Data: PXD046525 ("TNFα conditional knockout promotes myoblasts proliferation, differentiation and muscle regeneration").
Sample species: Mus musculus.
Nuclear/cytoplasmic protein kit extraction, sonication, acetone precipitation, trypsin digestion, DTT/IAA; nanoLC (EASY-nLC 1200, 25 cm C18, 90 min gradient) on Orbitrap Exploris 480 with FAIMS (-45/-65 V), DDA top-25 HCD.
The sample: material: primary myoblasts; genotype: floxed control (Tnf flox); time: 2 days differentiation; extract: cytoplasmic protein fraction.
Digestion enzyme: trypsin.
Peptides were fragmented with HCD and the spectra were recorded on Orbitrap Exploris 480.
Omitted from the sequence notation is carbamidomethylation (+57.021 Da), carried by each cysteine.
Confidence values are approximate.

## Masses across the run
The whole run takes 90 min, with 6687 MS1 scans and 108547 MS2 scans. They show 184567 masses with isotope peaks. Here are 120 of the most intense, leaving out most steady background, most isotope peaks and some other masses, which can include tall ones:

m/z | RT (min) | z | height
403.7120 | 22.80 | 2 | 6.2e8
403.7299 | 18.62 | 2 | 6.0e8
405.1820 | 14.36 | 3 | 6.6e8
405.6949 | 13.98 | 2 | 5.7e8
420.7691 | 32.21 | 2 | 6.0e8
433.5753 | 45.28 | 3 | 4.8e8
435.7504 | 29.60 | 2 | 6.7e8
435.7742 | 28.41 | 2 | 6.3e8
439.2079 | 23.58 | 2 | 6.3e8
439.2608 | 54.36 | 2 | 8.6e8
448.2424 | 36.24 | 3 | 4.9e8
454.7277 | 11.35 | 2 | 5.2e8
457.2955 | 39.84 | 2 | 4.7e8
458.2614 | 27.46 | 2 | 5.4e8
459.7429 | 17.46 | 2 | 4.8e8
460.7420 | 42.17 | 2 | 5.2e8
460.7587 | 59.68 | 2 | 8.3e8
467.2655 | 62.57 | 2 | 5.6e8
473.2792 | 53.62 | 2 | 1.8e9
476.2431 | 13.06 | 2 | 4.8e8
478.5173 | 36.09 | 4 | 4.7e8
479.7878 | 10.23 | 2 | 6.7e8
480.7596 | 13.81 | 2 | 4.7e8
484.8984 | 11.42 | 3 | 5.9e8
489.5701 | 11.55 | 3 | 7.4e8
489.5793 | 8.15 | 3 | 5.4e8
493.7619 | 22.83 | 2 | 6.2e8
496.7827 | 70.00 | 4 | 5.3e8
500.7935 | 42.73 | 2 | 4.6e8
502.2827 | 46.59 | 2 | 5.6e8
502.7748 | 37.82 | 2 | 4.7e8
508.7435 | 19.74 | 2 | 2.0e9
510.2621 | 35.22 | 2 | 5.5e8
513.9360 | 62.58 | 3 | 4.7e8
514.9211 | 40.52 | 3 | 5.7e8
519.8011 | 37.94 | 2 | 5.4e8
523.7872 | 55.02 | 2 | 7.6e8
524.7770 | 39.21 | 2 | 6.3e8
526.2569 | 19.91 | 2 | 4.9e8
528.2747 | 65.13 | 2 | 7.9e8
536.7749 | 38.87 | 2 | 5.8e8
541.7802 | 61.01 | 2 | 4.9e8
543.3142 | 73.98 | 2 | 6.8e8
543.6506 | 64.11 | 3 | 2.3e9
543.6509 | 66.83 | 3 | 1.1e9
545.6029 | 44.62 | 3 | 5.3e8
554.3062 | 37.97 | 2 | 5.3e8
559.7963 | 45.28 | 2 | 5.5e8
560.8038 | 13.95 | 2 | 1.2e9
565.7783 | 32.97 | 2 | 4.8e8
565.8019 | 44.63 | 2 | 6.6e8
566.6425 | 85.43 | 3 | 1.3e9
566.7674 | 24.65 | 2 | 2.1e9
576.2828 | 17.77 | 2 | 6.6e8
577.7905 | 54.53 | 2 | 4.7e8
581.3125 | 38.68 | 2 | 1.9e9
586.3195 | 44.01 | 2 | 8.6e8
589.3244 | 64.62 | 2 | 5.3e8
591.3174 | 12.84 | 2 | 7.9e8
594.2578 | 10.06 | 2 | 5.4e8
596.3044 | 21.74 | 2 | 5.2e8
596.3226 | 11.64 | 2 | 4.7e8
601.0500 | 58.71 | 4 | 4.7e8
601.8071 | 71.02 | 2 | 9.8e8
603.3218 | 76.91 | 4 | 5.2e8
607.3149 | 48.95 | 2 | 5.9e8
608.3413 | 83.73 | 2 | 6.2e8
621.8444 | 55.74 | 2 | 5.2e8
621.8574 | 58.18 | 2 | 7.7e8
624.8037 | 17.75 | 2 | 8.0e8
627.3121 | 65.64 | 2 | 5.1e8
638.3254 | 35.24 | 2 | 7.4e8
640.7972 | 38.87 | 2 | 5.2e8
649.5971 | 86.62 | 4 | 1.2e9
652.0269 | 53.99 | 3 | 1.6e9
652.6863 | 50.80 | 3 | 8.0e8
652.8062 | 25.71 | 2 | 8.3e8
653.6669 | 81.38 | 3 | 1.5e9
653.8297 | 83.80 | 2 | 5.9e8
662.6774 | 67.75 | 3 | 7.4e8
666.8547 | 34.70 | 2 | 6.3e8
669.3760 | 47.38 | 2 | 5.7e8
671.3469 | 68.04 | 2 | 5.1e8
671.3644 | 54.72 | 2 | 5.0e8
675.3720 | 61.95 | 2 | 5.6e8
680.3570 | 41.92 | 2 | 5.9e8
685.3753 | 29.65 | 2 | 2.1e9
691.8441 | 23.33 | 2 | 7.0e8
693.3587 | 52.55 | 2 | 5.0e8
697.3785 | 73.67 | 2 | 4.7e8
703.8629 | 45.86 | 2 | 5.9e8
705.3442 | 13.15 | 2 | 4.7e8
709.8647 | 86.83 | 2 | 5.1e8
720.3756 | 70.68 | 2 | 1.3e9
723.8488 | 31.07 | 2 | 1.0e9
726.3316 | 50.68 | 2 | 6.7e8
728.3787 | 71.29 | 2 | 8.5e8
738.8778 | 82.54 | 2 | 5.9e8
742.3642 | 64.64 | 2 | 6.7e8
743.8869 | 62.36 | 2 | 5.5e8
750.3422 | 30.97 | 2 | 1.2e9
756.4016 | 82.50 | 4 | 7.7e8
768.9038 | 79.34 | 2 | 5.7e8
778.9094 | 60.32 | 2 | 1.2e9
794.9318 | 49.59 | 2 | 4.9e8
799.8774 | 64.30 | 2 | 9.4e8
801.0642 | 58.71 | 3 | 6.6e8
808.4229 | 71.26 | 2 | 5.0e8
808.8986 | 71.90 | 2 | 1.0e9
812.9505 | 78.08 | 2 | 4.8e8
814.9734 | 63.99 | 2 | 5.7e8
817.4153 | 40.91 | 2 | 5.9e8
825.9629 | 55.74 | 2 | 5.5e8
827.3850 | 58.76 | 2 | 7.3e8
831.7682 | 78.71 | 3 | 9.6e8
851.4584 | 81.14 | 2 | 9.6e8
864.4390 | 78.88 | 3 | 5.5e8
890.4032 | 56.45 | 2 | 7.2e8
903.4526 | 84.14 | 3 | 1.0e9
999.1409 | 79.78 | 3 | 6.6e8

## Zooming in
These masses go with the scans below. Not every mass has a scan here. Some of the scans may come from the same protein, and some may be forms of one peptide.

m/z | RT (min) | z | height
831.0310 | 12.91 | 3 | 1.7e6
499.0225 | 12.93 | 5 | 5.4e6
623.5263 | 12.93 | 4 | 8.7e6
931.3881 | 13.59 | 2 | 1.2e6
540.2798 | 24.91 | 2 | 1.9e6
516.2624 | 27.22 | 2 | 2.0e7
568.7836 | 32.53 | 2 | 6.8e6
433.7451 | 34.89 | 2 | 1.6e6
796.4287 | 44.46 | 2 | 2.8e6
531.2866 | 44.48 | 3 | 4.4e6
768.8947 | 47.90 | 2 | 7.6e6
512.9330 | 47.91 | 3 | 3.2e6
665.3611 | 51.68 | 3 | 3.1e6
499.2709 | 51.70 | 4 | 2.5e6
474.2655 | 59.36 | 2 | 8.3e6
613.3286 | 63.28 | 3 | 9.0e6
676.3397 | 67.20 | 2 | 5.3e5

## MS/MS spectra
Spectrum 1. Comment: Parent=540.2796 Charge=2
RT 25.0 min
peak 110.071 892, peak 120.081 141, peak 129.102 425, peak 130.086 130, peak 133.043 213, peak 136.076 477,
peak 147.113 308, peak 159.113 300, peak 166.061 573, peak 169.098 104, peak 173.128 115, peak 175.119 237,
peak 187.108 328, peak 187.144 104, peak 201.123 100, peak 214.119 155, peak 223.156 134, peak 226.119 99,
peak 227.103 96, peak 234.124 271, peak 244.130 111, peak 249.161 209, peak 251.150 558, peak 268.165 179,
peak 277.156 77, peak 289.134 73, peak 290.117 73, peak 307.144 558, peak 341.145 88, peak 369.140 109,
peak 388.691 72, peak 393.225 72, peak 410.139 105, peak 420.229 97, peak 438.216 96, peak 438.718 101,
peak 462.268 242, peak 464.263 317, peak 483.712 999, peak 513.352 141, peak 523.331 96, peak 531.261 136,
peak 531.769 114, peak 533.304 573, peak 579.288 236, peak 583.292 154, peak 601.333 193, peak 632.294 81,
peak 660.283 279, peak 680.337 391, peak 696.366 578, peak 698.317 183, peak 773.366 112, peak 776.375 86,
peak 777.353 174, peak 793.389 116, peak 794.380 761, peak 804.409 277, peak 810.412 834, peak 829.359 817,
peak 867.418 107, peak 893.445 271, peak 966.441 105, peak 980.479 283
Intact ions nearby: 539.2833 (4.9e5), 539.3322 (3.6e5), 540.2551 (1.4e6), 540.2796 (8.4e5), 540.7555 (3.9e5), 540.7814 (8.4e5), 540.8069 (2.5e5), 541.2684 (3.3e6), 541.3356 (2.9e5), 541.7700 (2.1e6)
Top candidate: VSVNTN[+0.9840]AFAR (prob. 99%)
From: Matrix remodeling-associated protein 8 (Mxra8, Q9DBV4)
Fragment ions: 175.12 y1; 393.23 y3; 464.26 y4; 579.29 y5; 680.34 y6; 794.38 y7; 893.45 y8; 980.48 y9; 187.11 b2; 776.38 y7-H2O; 777.35 y7-NH3; 388.69 y7-H2O^2+; 438.72 y8-NH3^2+; 169.10 b2-H2O; 268.17 b3-H2O; 159.11 a2; 531.77 p-NH3^2+; 120.08 imm F

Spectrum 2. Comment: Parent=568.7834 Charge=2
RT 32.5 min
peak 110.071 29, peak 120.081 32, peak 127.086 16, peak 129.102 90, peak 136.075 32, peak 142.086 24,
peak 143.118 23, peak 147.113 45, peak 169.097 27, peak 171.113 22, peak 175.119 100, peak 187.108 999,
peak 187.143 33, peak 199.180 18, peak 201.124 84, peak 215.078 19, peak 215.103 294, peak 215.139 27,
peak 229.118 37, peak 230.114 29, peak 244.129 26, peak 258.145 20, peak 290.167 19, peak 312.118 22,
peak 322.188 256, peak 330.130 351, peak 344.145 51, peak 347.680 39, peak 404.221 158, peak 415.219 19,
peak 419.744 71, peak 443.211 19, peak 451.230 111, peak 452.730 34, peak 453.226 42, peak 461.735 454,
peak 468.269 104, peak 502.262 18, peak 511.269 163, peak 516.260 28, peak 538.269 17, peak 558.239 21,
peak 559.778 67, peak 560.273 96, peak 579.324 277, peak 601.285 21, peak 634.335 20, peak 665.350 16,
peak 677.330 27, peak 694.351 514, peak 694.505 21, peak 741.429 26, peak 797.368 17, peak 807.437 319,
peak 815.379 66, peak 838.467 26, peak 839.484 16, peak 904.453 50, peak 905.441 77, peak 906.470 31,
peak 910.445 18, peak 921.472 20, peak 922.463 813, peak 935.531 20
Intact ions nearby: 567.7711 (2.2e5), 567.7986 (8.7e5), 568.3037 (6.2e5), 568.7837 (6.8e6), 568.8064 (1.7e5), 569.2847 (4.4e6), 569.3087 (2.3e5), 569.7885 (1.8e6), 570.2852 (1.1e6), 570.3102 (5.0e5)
Top candidate: DVDLDKEFR (prob. 99%)
From: Matrix remodeling-associated protein 8 (Mxra8, Q9DBV4)
Fragment ions: 175.12 y1; 322.19 y2; 451.23 y3; 579.32 y4; 290.17 y4^2+; 694.35 y5; 347.68 y5^2+; 807.44 y6; 404.22 y6^2+; 922.46 y7; 461.74 y7^2+; 511.27 y8^2+; 215.10 b2; 330.13 b3; 443.21 b4; 558.24 b5; 815.38 b7; 677.33 y5-NH3; 904.45 y7-H2O; 905.44 y7-NH3; 452.73 y7-H2O^2+; 453.23 y7-NH3^2+; 502.26 y8-H2O^2+; 312.12 b3-H2O; 797.37 b7-H2O; 187.11 a2; 415.22 a4; 559.78 p-H2O^2+; 560.27 p-NH3^2+; 201.12 DL-CO internal; 229.12 DL internal; 244.13 DK internal; 258.15 KE internal; 344.15 DLD internal; 120.08 imm F

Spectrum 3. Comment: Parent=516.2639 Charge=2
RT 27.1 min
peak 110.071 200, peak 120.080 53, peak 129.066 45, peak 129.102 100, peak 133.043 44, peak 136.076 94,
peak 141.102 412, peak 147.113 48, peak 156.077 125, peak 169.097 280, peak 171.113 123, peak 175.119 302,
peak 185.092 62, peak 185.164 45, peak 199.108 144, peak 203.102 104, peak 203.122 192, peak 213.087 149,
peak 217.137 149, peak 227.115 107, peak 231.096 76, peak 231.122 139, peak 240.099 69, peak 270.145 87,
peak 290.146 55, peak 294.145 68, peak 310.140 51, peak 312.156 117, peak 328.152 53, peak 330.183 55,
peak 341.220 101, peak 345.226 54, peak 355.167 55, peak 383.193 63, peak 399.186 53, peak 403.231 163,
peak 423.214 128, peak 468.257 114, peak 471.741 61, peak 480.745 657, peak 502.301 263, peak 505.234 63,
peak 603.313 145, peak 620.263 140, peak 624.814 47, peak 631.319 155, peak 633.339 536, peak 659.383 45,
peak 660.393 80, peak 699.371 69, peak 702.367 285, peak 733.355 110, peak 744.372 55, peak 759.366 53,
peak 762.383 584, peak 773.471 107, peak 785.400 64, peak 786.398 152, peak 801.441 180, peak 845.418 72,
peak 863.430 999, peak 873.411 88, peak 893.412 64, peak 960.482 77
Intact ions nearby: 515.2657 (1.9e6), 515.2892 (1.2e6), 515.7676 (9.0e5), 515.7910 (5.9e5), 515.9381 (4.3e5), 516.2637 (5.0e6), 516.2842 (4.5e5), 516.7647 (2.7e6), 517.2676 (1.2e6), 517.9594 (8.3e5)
Top candidate: APTEMVIDR (prob. 99%)
From: Plasminogen activator inhibitor 1 (Serpine1, P22777)
Fragment ions: 175.12 y1; 290.15 y2; 403.23 y3; 502.30 y4; 633.34 y5; 762.38 y6; 863.43 y7; 960.48 y8; 480.75 y8^2+; 169.10 b2; 270.15 b3; 399.19 b4; 744.37 y6-H2O; 845.42 y7-H2O; 423.21 y7-H2O^2+; 471.74 y8-H2O^2+; 141.10 a2; 171.11 PT-CO internal; 199.11 PT internal; 203.10 TE-CO internal; 213.09 TE-H2O internal; 231.10 TE internal; 310.14 PTE-H2O internal; 328.15 PTE internal

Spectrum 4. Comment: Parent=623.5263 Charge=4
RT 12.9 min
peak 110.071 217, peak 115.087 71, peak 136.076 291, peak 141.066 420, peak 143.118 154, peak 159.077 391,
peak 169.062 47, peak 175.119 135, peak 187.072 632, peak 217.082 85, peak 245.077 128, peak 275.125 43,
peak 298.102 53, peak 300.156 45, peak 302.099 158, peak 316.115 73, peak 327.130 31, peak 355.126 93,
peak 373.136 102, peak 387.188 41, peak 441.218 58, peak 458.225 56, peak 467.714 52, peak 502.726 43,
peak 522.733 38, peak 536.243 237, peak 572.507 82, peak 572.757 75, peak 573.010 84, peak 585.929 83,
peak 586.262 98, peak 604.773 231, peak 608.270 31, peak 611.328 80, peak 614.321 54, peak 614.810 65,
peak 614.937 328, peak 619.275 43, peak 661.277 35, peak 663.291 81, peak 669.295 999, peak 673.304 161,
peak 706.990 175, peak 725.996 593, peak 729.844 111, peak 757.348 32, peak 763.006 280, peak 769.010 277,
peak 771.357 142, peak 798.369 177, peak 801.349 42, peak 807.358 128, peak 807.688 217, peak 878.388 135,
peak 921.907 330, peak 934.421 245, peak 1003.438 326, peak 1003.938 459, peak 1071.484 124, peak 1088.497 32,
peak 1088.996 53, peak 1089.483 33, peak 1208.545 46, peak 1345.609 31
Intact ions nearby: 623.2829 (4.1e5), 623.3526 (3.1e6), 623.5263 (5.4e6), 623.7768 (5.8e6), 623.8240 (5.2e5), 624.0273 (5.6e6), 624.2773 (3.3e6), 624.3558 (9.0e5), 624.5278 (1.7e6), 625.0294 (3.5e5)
Top candidate: ADEGIYSCHLHHHYCGLHER (prob. 99%)
From: Matrix remodeling-associated protein 8 (Mxra8, Q9DBV4)
Fragment ions: 175.12 y1; 441.22 y3; 611.33 y5; 771.36 y6; 934.42 y7; 467.71 y7^2+; 1071.48 y8; 536.24 y8^2+; 1208.55 y9; 604.77 y9^2+; 1345.61 y10; 673.30 y10^2+; 729.84 y11^2+; 798.37 y12^2+; 878.39 y13^2+; 585.93 y13^3+; 921.91 y14^2+; 614.94 y14^3+; 1003.44 y15^2+; 669.30 y15^3+; 706.99 y16^3+; 1088.50 y17^2+; 726.00 y17^3+; 769.01 y18^3+; 807.36 y19^3+; 187.07 b2; 316.12 b3; 373.14 b4; 169.06 b2-H2O; 298.10 b3-H2O; 355.13 b4-H2O; 159.08 a2; 619.28 p-NH3^4+; 217.08 DE-CO internal; 245.08 DE internal; 275.13 HH internal; 300.16 EGI internal; 302.10 DEG internal; 110.07 imm H; 136.08 imm Y; 586.26 y13^3+ M+1; 807.69 y19^3+ M+1; 1003.94 y15^2+ M+1; 1089.00 y17^2+ M+1

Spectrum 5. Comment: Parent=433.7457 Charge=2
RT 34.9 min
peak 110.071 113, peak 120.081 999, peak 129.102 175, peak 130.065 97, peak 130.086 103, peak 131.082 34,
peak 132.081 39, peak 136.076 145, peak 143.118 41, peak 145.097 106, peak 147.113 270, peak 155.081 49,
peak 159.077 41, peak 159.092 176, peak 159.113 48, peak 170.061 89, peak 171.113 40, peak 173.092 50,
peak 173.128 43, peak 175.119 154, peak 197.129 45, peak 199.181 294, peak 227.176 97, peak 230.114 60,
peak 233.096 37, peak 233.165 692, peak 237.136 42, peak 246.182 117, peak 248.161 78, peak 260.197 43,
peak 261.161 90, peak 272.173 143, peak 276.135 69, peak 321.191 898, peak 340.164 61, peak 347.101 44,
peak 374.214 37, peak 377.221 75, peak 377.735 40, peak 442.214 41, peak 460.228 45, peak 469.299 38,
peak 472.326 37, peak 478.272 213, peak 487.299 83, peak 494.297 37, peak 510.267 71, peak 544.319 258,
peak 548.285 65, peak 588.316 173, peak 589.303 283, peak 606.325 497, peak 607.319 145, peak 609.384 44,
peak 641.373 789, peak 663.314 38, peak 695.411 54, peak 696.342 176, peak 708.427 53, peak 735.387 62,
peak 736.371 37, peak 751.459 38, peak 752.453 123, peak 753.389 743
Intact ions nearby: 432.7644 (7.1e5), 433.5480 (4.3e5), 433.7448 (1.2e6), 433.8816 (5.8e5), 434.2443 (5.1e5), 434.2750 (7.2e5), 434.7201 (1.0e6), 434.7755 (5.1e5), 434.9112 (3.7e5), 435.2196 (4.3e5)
Top candidate: LFQTMVK (prob. 99%)
From: Plasminogen activator inhibitor 1 (Serpine1, P22777)
Fragment ions: 147.11 y1; 246.18 y2; 377.22 y3; 478.27 y4; 606.33 y5; 753.39 y6; 261.16 b2; 129.10 y1-H2O; 130.09 y1-NH3; 588.32 y5-H2O; 589.30 y5-NH3; 735.39 y6-H2O; 736.37 y6-NH3; 233.17 a2; 230.11 QT internal; 233.10 TM internal; 276.14 FQ internal; 120.08 imm F

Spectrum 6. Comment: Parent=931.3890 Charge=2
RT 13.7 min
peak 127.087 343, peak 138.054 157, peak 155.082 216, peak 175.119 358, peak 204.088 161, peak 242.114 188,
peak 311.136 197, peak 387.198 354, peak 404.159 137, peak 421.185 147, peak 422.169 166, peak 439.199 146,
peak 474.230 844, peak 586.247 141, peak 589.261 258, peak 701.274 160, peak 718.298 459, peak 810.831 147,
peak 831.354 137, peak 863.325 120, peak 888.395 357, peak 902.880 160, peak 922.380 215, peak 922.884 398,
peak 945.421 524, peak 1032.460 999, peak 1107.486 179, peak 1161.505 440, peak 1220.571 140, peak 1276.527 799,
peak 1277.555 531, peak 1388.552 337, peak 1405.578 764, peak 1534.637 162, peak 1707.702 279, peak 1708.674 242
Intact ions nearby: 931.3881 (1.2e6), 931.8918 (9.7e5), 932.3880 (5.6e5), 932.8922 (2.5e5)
Top candidate: GPSSQEDESGGLEDSPDR (prob. 99%)
From: Band 4.1-like protein 1 (Epb41l1, Q9Z2H5)
Fragment ions: 175.12 y1; 387.20 y3; 474.23 y4; 589.26 y5; 718.30 y6; 888.40 y8; 945.42 y9; 1032.46 y10; 1161.51 y11; 1276.53 y12; 1405.58 y13; 810.83 y15^2+; 1707.70 y16; 902.88 y17^2+; 155.08 b2; 242.11 b3; 586.25 b6; 701.27 b7; 1388.55 b14; 311.14 b4-H2O; 439.20 b5-H2O; 127.09 a2; 922.38 p-H2O^2+; 922.88 p-NH3^2+

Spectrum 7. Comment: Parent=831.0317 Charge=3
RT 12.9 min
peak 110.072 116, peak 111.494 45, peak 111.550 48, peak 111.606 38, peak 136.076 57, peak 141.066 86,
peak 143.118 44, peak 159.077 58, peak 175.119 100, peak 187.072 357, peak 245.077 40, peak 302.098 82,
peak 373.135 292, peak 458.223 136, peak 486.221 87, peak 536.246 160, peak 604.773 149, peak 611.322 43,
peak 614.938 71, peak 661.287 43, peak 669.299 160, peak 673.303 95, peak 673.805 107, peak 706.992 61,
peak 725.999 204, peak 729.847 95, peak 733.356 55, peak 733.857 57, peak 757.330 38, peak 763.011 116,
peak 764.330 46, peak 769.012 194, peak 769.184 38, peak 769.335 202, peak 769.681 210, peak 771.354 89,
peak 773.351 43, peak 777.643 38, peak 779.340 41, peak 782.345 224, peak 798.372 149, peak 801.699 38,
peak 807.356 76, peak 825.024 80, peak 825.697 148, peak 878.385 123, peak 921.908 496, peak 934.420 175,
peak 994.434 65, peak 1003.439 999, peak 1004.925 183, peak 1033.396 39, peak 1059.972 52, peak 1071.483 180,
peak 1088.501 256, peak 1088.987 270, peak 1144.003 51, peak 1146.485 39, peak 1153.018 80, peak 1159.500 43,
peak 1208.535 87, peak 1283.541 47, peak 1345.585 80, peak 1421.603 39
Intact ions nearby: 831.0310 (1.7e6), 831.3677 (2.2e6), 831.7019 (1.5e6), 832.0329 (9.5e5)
Same neutral mass as scan 4, at another charge and at about the same time. Shared peaks include that scan's y12^2+, y13^2+, y14^2+, y15^2+, y17^2+, y17^3+, y18^3+ and y19^3+.
Top candidate: ADEGIYSCHLHHHYCGLHER (prob. 99%)
From: Matrix remodeling-associated protein 8 (Mxra8, Q9DBV4)
Fragment ions: 175.12 y1; 611.32 y5; 771.35 y6; 934.42 y7; 1071.48 y8; 536.25 y8^2+; 1208.54 y9; 604.77 y9^2+; 1345.59 y10; 673.30 y10^2+; 729.85 y11^2+; 798.37 y12^2+; 878.39 y13^2+; 921.91 y14^2+; 1003.44 y15^2+; 1059.97 y16^2+; 1088.50 y17^2+; 726.00 y17^3+; 1153.02 y18^2+; 769.01 y18^3+; 807.36 y19^3+; 187.07 b2; 373.14 b4; 486.22 b5; 1033.40 b9; 1146.49 b10; 1283.54 b11; 779.34 b13^2+; 994.43 y15-H2O^2+; 1144.00 y18-H2O^2+; 159.08 a2; 458.22 a5; 825.02 p-H2O^3+; 245.08 DE internal; 302.10 DEG internal; 110.07 imm H; 136.08 imm Y; 673.81 y10^2+ M+1

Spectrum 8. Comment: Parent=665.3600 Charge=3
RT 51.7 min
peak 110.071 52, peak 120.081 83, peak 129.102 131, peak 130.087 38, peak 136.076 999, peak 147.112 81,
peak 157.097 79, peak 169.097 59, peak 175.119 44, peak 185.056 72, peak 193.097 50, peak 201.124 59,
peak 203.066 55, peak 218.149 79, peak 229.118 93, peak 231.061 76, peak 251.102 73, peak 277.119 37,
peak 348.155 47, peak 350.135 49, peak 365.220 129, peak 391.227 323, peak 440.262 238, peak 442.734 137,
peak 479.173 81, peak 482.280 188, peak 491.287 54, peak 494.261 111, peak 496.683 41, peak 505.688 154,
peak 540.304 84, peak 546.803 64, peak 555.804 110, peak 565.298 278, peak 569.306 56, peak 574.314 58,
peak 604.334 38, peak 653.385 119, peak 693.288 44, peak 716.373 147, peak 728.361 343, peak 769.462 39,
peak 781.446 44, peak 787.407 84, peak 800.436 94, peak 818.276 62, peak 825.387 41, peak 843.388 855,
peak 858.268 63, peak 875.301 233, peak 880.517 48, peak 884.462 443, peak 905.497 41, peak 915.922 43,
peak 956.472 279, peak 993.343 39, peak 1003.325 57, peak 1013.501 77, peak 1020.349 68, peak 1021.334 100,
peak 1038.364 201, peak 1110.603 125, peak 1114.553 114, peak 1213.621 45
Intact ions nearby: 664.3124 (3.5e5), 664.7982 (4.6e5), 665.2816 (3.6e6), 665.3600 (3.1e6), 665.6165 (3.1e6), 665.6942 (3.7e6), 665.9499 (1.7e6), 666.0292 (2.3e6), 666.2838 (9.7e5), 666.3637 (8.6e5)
Top candidate: RVFHLQVTEPAFEPPAR (prob. 99%)
From: Matrix remodeling-associated protein 8 (Mxra8, Q9DBV4)
Fragment ions: 175.12 y1; 440.26 y4; 569.31 y5; 716.37 y6; 787.41 y7; 884.46 y8; 442.73 y8^2+; 1013.50 y9; 1114.55 y10; 1213.62 y11; 540.30 b4; 653.39 b5; 781.45 b6; 391.23 b6^2+; 880.52 b7; 491.29 b8^2+; 1110.60 b9; 555.80 b9^2+; 604.33 b10^2+; 120.08 b2-NH3^2+; 482.28 b8-H2O^2+; 546.80 b9-H2O^2+; 348.16 AFE internal; 110.07 imm H

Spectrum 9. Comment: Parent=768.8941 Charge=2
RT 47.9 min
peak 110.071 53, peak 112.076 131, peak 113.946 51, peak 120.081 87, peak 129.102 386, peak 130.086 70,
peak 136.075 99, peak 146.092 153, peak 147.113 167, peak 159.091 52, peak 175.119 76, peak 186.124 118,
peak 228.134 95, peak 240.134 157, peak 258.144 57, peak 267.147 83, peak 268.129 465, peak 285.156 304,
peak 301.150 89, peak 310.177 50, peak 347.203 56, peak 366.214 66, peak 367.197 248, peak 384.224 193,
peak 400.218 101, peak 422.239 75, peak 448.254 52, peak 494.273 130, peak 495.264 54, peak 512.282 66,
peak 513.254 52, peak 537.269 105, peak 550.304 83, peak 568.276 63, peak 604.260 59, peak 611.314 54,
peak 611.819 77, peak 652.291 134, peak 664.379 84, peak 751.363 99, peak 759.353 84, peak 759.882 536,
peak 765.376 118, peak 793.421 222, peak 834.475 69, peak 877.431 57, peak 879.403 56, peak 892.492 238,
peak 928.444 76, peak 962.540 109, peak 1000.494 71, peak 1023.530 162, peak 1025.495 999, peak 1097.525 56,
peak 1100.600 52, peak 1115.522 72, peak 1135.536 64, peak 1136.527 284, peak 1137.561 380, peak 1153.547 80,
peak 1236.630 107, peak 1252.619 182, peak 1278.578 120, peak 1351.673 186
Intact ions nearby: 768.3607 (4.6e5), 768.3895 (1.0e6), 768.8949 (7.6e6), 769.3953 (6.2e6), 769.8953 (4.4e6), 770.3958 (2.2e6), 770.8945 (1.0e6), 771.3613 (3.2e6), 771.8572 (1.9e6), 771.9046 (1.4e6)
Top candidate: GKDVNMVEFAVATR (prob. 99%)
From: Matrix remodeling-associated protein 8 (Mxra8, Q9DBV4)
Fragment ions: 175.12 y1; 347.20 y3; 664.38 y6; 793.42 y7; 892.49 y8; 1023.53 y9; 1137.56 y10; 1236.63 y11; 1351.67 y12; 186.12 b2; 301.15 b3; 400.22 b4; 759.88 p-H2O^2+; 120.08 imm F

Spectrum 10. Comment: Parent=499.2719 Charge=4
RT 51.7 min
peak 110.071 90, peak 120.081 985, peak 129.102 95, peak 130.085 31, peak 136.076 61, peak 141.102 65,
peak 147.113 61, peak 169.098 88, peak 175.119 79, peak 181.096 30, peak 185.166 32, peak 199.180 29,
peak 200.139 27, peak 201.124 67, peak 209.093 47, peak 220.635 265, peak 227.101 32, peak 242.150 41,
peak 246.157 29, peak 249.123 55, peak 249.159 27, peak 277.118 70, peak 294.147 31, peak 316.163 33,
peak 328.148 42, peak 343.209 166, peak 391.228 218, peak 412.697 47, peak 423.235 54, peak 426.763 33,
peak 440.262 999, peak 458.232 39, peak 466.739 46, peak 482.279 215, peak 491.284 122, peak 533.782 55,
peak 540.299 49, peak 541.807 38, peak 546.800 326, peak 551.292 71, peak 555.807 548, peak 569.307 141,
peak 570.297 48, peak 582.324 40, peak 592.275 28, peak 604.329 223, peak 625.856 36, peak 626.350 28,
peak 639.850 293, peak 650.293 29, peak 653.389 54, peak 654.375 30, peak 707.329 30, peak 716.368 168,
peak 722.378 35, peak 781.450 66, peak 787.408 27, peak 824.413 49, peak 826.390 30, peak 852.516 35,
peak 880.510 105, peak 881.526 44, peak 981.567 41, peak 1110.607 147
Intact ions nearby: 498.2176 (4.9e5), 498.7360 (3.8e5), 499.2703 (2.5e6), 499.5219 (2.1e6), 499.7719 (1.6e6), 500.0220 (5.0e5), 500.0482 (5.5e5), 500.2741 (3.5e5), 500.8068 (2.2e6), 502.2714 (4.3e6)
Same neutral mass as scan 8, at another charge and at about the same time. Recurring here: that scan's b9, b9^2+, b10^2+, y1, y4, y5, y6 and y7.
Top candidate: RVFHLQVTEPAFEPPAR (prob. 99%)
From: Matrix remodeling-associated protein 8 (Mxra8, Q9DBV4)
Fragment ions: 175.12 y1; 246.16 y2; 343.21 y3; 440.26 y4; 220.64 y4^2+; 569.31 y5; 716.37 y6; 787.41 y7; 540.30 b4; 653.39 b5; 781.45 b6; 391.23 b6^2+; 880.51 b7; 981.57 b8; 491.28 b8^2+; 1110.61 b9; 555.81 b9^2+; 604.33 b10^2+; 639.85 b11^2+; 551.29 b14^3+; 423.24 y4-NH3; 120.08 b2-NH3^2+; 482.28 b8-H2O^2+; 546.80 b9-H2O^2+; 852.52 a7; 141.10 PA-CO internal; 169.10 PA internal; 201.12 VT internal; 209.09 EP-H2O internal; 227.10 EP internal; 242.15 LQ internal; 249.12 FE-CO internal; 277.12 FE internal; 328.15 TEP internal; 110.07 imm H

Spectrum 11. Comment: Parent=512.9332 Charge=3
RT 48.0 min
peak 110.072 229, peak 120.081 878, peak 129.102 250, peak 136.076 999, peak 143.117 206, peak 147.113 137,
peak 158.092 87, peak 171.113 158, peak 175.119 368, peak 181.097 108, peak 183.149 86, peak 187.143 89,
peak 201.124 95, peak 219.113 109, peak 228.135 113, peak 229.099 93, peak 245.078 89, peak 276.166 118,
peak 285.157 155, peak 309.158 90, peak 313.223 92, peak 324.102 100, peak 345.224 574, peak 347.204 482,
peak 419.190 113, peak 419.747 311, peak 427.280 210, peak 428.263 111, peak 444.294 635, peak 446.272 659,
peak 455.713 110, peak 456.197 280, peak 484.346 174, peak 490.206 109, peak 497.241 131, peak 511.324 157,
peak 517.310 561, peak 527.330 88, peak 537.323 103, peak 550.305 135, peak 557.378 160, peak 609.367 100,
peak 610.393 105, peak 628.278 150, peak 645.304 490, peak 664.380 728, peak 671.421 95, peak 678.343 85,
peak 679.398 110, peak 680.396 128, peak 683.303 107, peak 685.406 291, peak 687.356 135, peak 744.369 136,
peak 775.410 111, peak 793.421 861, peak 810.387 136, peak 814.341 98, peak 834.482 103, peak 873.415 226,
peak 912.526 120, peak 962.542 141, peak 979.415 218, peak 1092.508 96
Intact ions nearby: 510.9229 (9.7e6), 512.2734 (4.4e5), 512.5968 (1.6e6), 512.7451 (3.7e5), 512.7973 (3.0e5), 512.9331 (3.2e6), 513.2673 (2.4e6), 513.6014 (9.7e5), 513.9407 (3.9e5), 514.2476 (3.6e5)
Same neutral mass as scan 9, in a different charge state and at about the same time. The peaks in common include that scan's y1, y3, y6 and y7.
Top candidate: GKDVNMVEFAVATR (prob. 98%)
From: Matrix remodeling-associated protein 8 (Mxra8, Q9DBV4)
Fragment ions: 175.12 y1; 276.17 y2; 347.20 y3; 446.27 y4; 517.31 y5; 664.38 y6; 793.42 y7; 645.30 b6; 744.37 b7; 873.42 b8; 158.09 y1-NH3; 428.26 y4-H2O; 775.41 y7-H2O; 628.28 b6-NH3; 143.12 AV-CO internal; 171.11 AV internal; 219.11 FA internal; 120.08 imm F

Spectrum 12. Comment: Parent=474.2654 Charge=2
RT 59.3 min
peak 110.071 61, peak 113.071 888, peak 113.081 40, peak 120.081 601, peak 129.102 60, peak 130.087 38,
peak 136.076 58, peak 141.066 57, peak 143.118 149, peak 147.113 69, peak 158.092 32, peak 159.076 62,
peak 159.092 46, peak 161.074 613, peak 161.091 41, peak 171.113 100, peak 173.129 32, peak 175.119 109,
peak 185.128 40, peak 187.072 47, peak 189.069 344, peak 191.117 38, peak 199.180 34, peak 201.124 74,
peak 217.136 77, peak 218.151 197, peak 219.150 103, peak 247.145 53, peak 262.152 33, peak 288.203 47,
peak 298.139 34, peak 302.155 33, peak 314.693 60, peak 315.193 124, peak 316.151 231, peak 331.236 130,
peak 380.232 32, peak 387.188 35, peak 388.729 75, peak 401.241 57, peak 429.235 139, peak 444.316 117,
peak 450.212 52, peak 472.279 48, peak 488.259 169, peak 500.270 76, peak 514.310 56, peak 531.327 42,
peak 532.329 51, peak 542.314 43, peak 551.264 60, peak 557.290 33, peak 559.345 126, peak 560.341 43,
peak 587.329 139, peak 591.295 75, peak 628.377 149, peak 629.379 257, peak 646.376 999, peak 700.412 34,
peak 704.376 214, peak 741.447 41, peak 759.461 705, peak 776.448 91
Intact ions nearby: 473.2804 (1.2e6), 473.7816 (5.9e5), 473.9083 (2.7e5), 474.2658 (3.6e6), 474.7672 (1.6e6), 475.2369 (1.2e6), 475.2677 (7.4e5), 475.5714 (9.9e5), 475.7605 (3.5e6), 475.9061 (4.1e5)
Top candidate: GMISDLLAK (prob. 99%)
From: a variant or close relative of Plasminogen activator inhibitor 1 (Serpine1, P22777)
Fragment ions: 147.11 y1; 218.15 y2; 331.24 y3; 444.32 y4; 559.35 y5; 646.38 y6; 759.46 y7; 380.23 y7^2+; 189.07 b2; 302.16 b3; 129.10 y1-H2O; 130.09 y1-NH3; 201.12 y2-NH3; 542.31 y5-NH3; 628.38 y6-H2O; 741.45 y7-H2O; 161.07 a2; 185.13 LA internal; 298.14 ISD-H2O internal; 316.15 ISD internal; 429.24 ISDL internal

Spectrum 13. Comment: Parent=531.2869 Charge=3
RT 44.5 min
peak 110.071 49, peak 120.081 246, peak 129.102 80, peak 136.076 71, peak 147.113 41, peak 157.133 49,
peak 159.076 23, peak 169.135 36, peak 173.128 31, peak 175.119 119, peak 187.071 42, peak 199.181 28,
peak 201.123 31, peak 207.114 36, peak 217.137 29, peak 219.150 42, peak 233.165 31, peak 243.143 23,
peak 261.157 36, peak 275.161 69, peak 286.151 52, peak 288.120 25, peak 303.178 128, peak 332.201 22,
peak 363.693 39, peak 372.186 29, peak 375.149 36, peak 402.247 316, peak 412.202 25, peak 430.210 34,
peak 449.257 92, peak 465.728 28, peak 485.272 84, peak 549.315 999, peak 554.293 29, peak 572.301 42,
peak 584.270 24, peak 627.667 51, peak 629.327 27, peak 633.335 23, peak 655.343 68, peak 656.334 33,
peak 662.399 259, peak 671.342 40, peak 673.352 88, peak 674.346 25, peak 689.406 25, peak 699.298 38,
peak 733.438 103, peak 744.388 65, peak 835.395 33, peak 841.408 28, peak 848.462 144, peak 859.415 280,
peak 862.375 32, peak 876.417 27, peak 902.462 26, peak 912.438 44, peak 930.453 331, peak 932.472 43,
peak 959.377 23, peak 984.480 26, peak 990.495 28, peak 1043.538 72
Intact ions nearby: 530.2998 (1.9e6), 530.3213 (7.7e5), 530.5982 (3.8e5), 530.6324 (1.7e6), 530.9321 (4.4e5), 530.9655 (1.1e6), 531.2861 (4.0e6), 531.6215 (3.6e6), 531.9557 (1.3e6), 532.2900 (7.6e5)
Top candidate: KNEISTADAIFVQR (prob. 99%)
From: Plasminogen activator inhibitor 1 (Serpine1, P22777)
Fragment ions: 175.12 y1; 303.18 y2; 402.25 y3; 549.32 y4; 275.16 y4^2+; 662.40 y5; 733.44 y6; 848.46 y7; 554.29 y10^2+; 243.14 b2; 372.19 b3; 485.27 b4; 572.30 b5; 673.35 b6; 744.39 b7; 859.42 b8; 430.21 b8^2+; 930.45 b9; 465.73 b9^2+; 1043.54 b10; 286.15 y2-NH3; 655.34 b6-H2O; 363.69 b7-H2O^2+; 841.41 b8-H2O; 912.44 b9-H2O; 902.46 a9; 159.08 AD-CO internal; 173.13 IS-CO internal; 187.07 AD internal; 201.12 IS internal; 233.17 IF-CO internal; 261.16 IF internal; 288.12 TAD internal; 375.15 STAD internal; 120.08 imm F

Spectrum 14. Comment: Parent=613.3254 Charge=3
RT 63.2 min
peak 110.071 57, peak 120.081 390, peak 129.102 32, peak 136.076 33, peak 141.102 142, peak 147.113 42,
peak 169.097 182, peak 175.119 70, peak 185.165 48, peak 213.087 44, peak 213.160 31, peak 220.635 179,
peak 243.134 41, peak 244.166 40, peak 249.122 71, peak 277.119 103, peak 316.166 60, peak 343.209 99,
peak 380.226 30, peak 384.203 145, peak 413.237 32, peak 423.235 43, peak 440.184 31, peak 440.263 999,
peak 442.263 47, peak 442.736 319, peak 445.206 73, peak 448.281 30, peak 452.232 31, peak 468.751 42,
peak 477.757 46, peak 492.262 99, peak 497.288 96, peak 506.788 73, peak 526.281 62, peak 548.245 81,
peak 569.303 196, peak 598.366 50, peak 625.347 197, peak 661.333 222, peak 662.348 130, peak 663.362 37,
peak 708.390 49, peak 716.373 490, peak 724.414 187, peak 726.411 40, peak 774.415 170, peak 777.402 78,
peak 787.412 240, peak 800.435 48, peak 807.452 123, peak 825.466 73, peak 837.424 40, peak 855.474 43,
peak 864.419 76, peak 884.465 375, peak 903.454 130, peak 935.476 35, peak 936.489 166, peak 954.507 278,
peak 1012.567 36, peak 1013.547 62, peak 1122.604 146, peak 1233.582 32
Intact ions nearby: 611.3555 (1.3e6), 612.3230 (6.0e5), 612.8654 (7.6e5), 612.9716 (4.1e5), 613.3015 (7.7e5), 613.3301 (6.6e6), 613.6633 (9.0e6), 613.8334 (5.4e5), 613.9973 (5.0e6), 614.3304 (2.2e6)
Relative to scan 8, this peptide measures about 156.10 Da lighter. The peaks in common include scan 8's y1, y4, y5, y6, y7, y8 and y8^2+. Shifted by that mass, divided by the ion's charge: scan 8's b4 to 384.20 (b3 here), b5 to 497.29 (b4 here), b6 to 625.35 (b5 here), b7 to 724.41 (b6 here), b8^2+ to 413.24 (b7^2+ here).
Top candidate: VFHLQVTEPAFEPPAR (prob. 99%)
From: Matrix remodeling-associated protein 8 (Mxra8, Q9DBV4)
Fragment ions: 175.12 y1; 343.21 y3; 440.26 y4; 220.64 y4^2+; 569.30 y5; 716.37 y6; 787.41 y7; 884.47 y8; 442.74 y8^2+; 384.20 b3; 497.29 b4; 625.35 b5; 724.41 b6; 825.47 b7; 413.24 b7^2+; 954.51 b8; 477.76 b8^2+; 526.28 b9^2+; 1122.60 b10; 423.24 y4-NH3; 807.45 b7-H2O; 936.49 b8-H2O; 468.75 b8-H2O^2+; 141.10 PA-CO internal; 169.10 PA internal; 249.12 FE-CO internal; 277.12 FE internal; 316.17 PAF internal; 445.21 EPAF internal; 110.07 imm H; 120.08 imm F
Looks chimeric with: RFDEILEASDGIM[+15.9949]VAR/3 at m/z 613.31, with 492.26 y4; 548.25 b4; 661.33 b5; 774.42 b6; 903.45 b7; 1233.58 b11

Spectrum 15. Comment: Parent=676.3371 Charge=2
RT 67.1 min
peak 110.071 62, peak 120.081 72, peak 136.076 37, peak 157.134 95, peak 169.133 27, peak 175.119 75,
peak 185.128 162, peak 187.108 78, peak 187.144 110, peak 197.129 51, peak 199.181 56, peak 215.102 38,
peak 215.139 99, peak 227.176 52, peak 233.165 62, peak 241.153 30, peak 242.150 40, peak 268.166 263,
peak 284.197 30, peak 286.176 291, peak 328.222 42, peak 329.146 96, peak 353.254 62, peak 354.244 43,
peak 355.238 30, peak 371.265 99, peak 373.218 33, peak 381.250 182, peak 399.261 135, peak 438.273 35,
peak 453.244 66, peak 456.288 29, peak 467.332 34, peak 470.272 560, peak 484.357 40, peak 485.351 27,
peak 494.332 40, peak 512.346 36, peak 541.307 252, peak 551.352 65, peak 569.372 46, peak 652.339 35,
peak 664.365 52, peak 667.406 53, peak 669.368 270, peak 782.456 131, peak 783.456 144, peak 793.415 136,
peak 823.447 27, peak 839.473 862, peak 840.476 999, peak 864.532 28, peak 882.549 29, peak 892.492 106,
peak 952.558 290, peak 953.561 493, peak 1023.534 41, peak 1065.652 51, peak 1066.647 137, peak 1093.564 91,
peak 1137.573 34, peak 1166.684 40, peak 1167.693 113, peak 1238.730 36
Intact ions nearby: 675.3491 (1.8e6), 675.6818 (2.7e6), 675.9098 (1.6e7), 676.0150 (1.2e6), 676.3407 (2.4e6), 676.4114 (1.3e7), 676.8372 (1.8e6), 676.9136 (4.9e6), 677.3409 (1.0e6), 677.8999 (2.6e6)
Against scan 9, this peptide measures about 185.11 Da lighter. The peaks in common include scan 9's y1, y7, y8, y9 and y10. Shifted by that mass: that scan's b4 to 215.10 (b2 here).
Top candidate: DVNMVEFAVATR (prob. 90%)
From: Matrix remodeling-associated protein 8 (Mxra8, Q9DBV4)
Fragment ions: 175.12 y1; 793.42 y7; 892.49 y8; 1023.53 y9; 1137.57 y10; 215.10 b2; 329.15 b3; 187.11 a2; 120.08 imm F
Looks chimeric with: LATLLGLQAPPTR/2 at m/z 675.91, with 185.13 b2; 286.18 b3; 373.22 y3; 399.26 b4; 470.27 y4; 512.35 b5; 541.31 y5; 669.37 y6; 782.46 y7; 839.47 y8; 952.56 y9; 1166.68 y11

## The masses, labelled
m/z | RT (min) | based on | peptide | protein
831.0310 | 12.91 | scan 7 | ADEGIYSCHLHHHYCGLHER | Mxra8
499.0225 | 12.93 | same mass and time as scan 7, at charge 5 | ADEGIYSCHLHHHYCGLHER | Mxra8
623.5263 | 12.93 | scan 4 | ADEGIYSCHLHHHYCGLHER | Mxra8
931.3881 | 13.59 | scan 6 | GPSSQEDESGGLEDSPDR | Epb41l1
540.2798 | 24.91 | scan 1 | VSVNTN[+0.9840]AFAR | Mxra8
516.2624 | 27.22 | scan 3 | APTEMVIDR | Serpine1
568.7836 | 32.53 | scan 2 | DVDLDKEFR | Mxra8
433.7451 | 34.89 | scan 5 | LFQTMVK | Serpine1
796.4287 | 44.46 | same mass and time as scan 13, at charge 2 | KNEISTADAIFVQR | Serpine1
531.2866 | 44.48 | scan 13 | KNEISTADAIFVQR | Serpine1
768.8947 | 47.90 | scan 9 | GKDVNMVEFAVATR | Mxra8
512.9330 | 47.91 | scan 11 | GKDVNMVEFAVATR | Mxra8
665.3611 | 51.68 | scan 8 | RVFHLQVTEPAFEPPAR | Mxra8
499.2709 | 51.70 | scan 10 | RVFHLQVTEPAFEPPAR | Mxra8
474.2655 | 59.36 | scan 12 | GMISDLLAK | a variant or close relative of Serpine1
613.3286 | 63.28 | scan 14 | VFHLQVTEPAFEPPAR | Mxra8
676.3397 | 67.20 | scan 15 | DVNMVEFAVATR | Mxra8

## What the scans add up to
- Scans 1, 2, 4, 7, 8, 9, 10, 11, 14 and 15: 7 peptides of Matrix remodeling-associated protein 8 (Mxra8, Q9DBV4). These scans cover residues 242-251, 264-300, 382-395 and 429-437 of its 442 residues.
- Scans 3, 5, 12 and 13: 4 peptides of Plasminogen activator inhibitor 1 (Serpine1, P22777) or of its close relatives.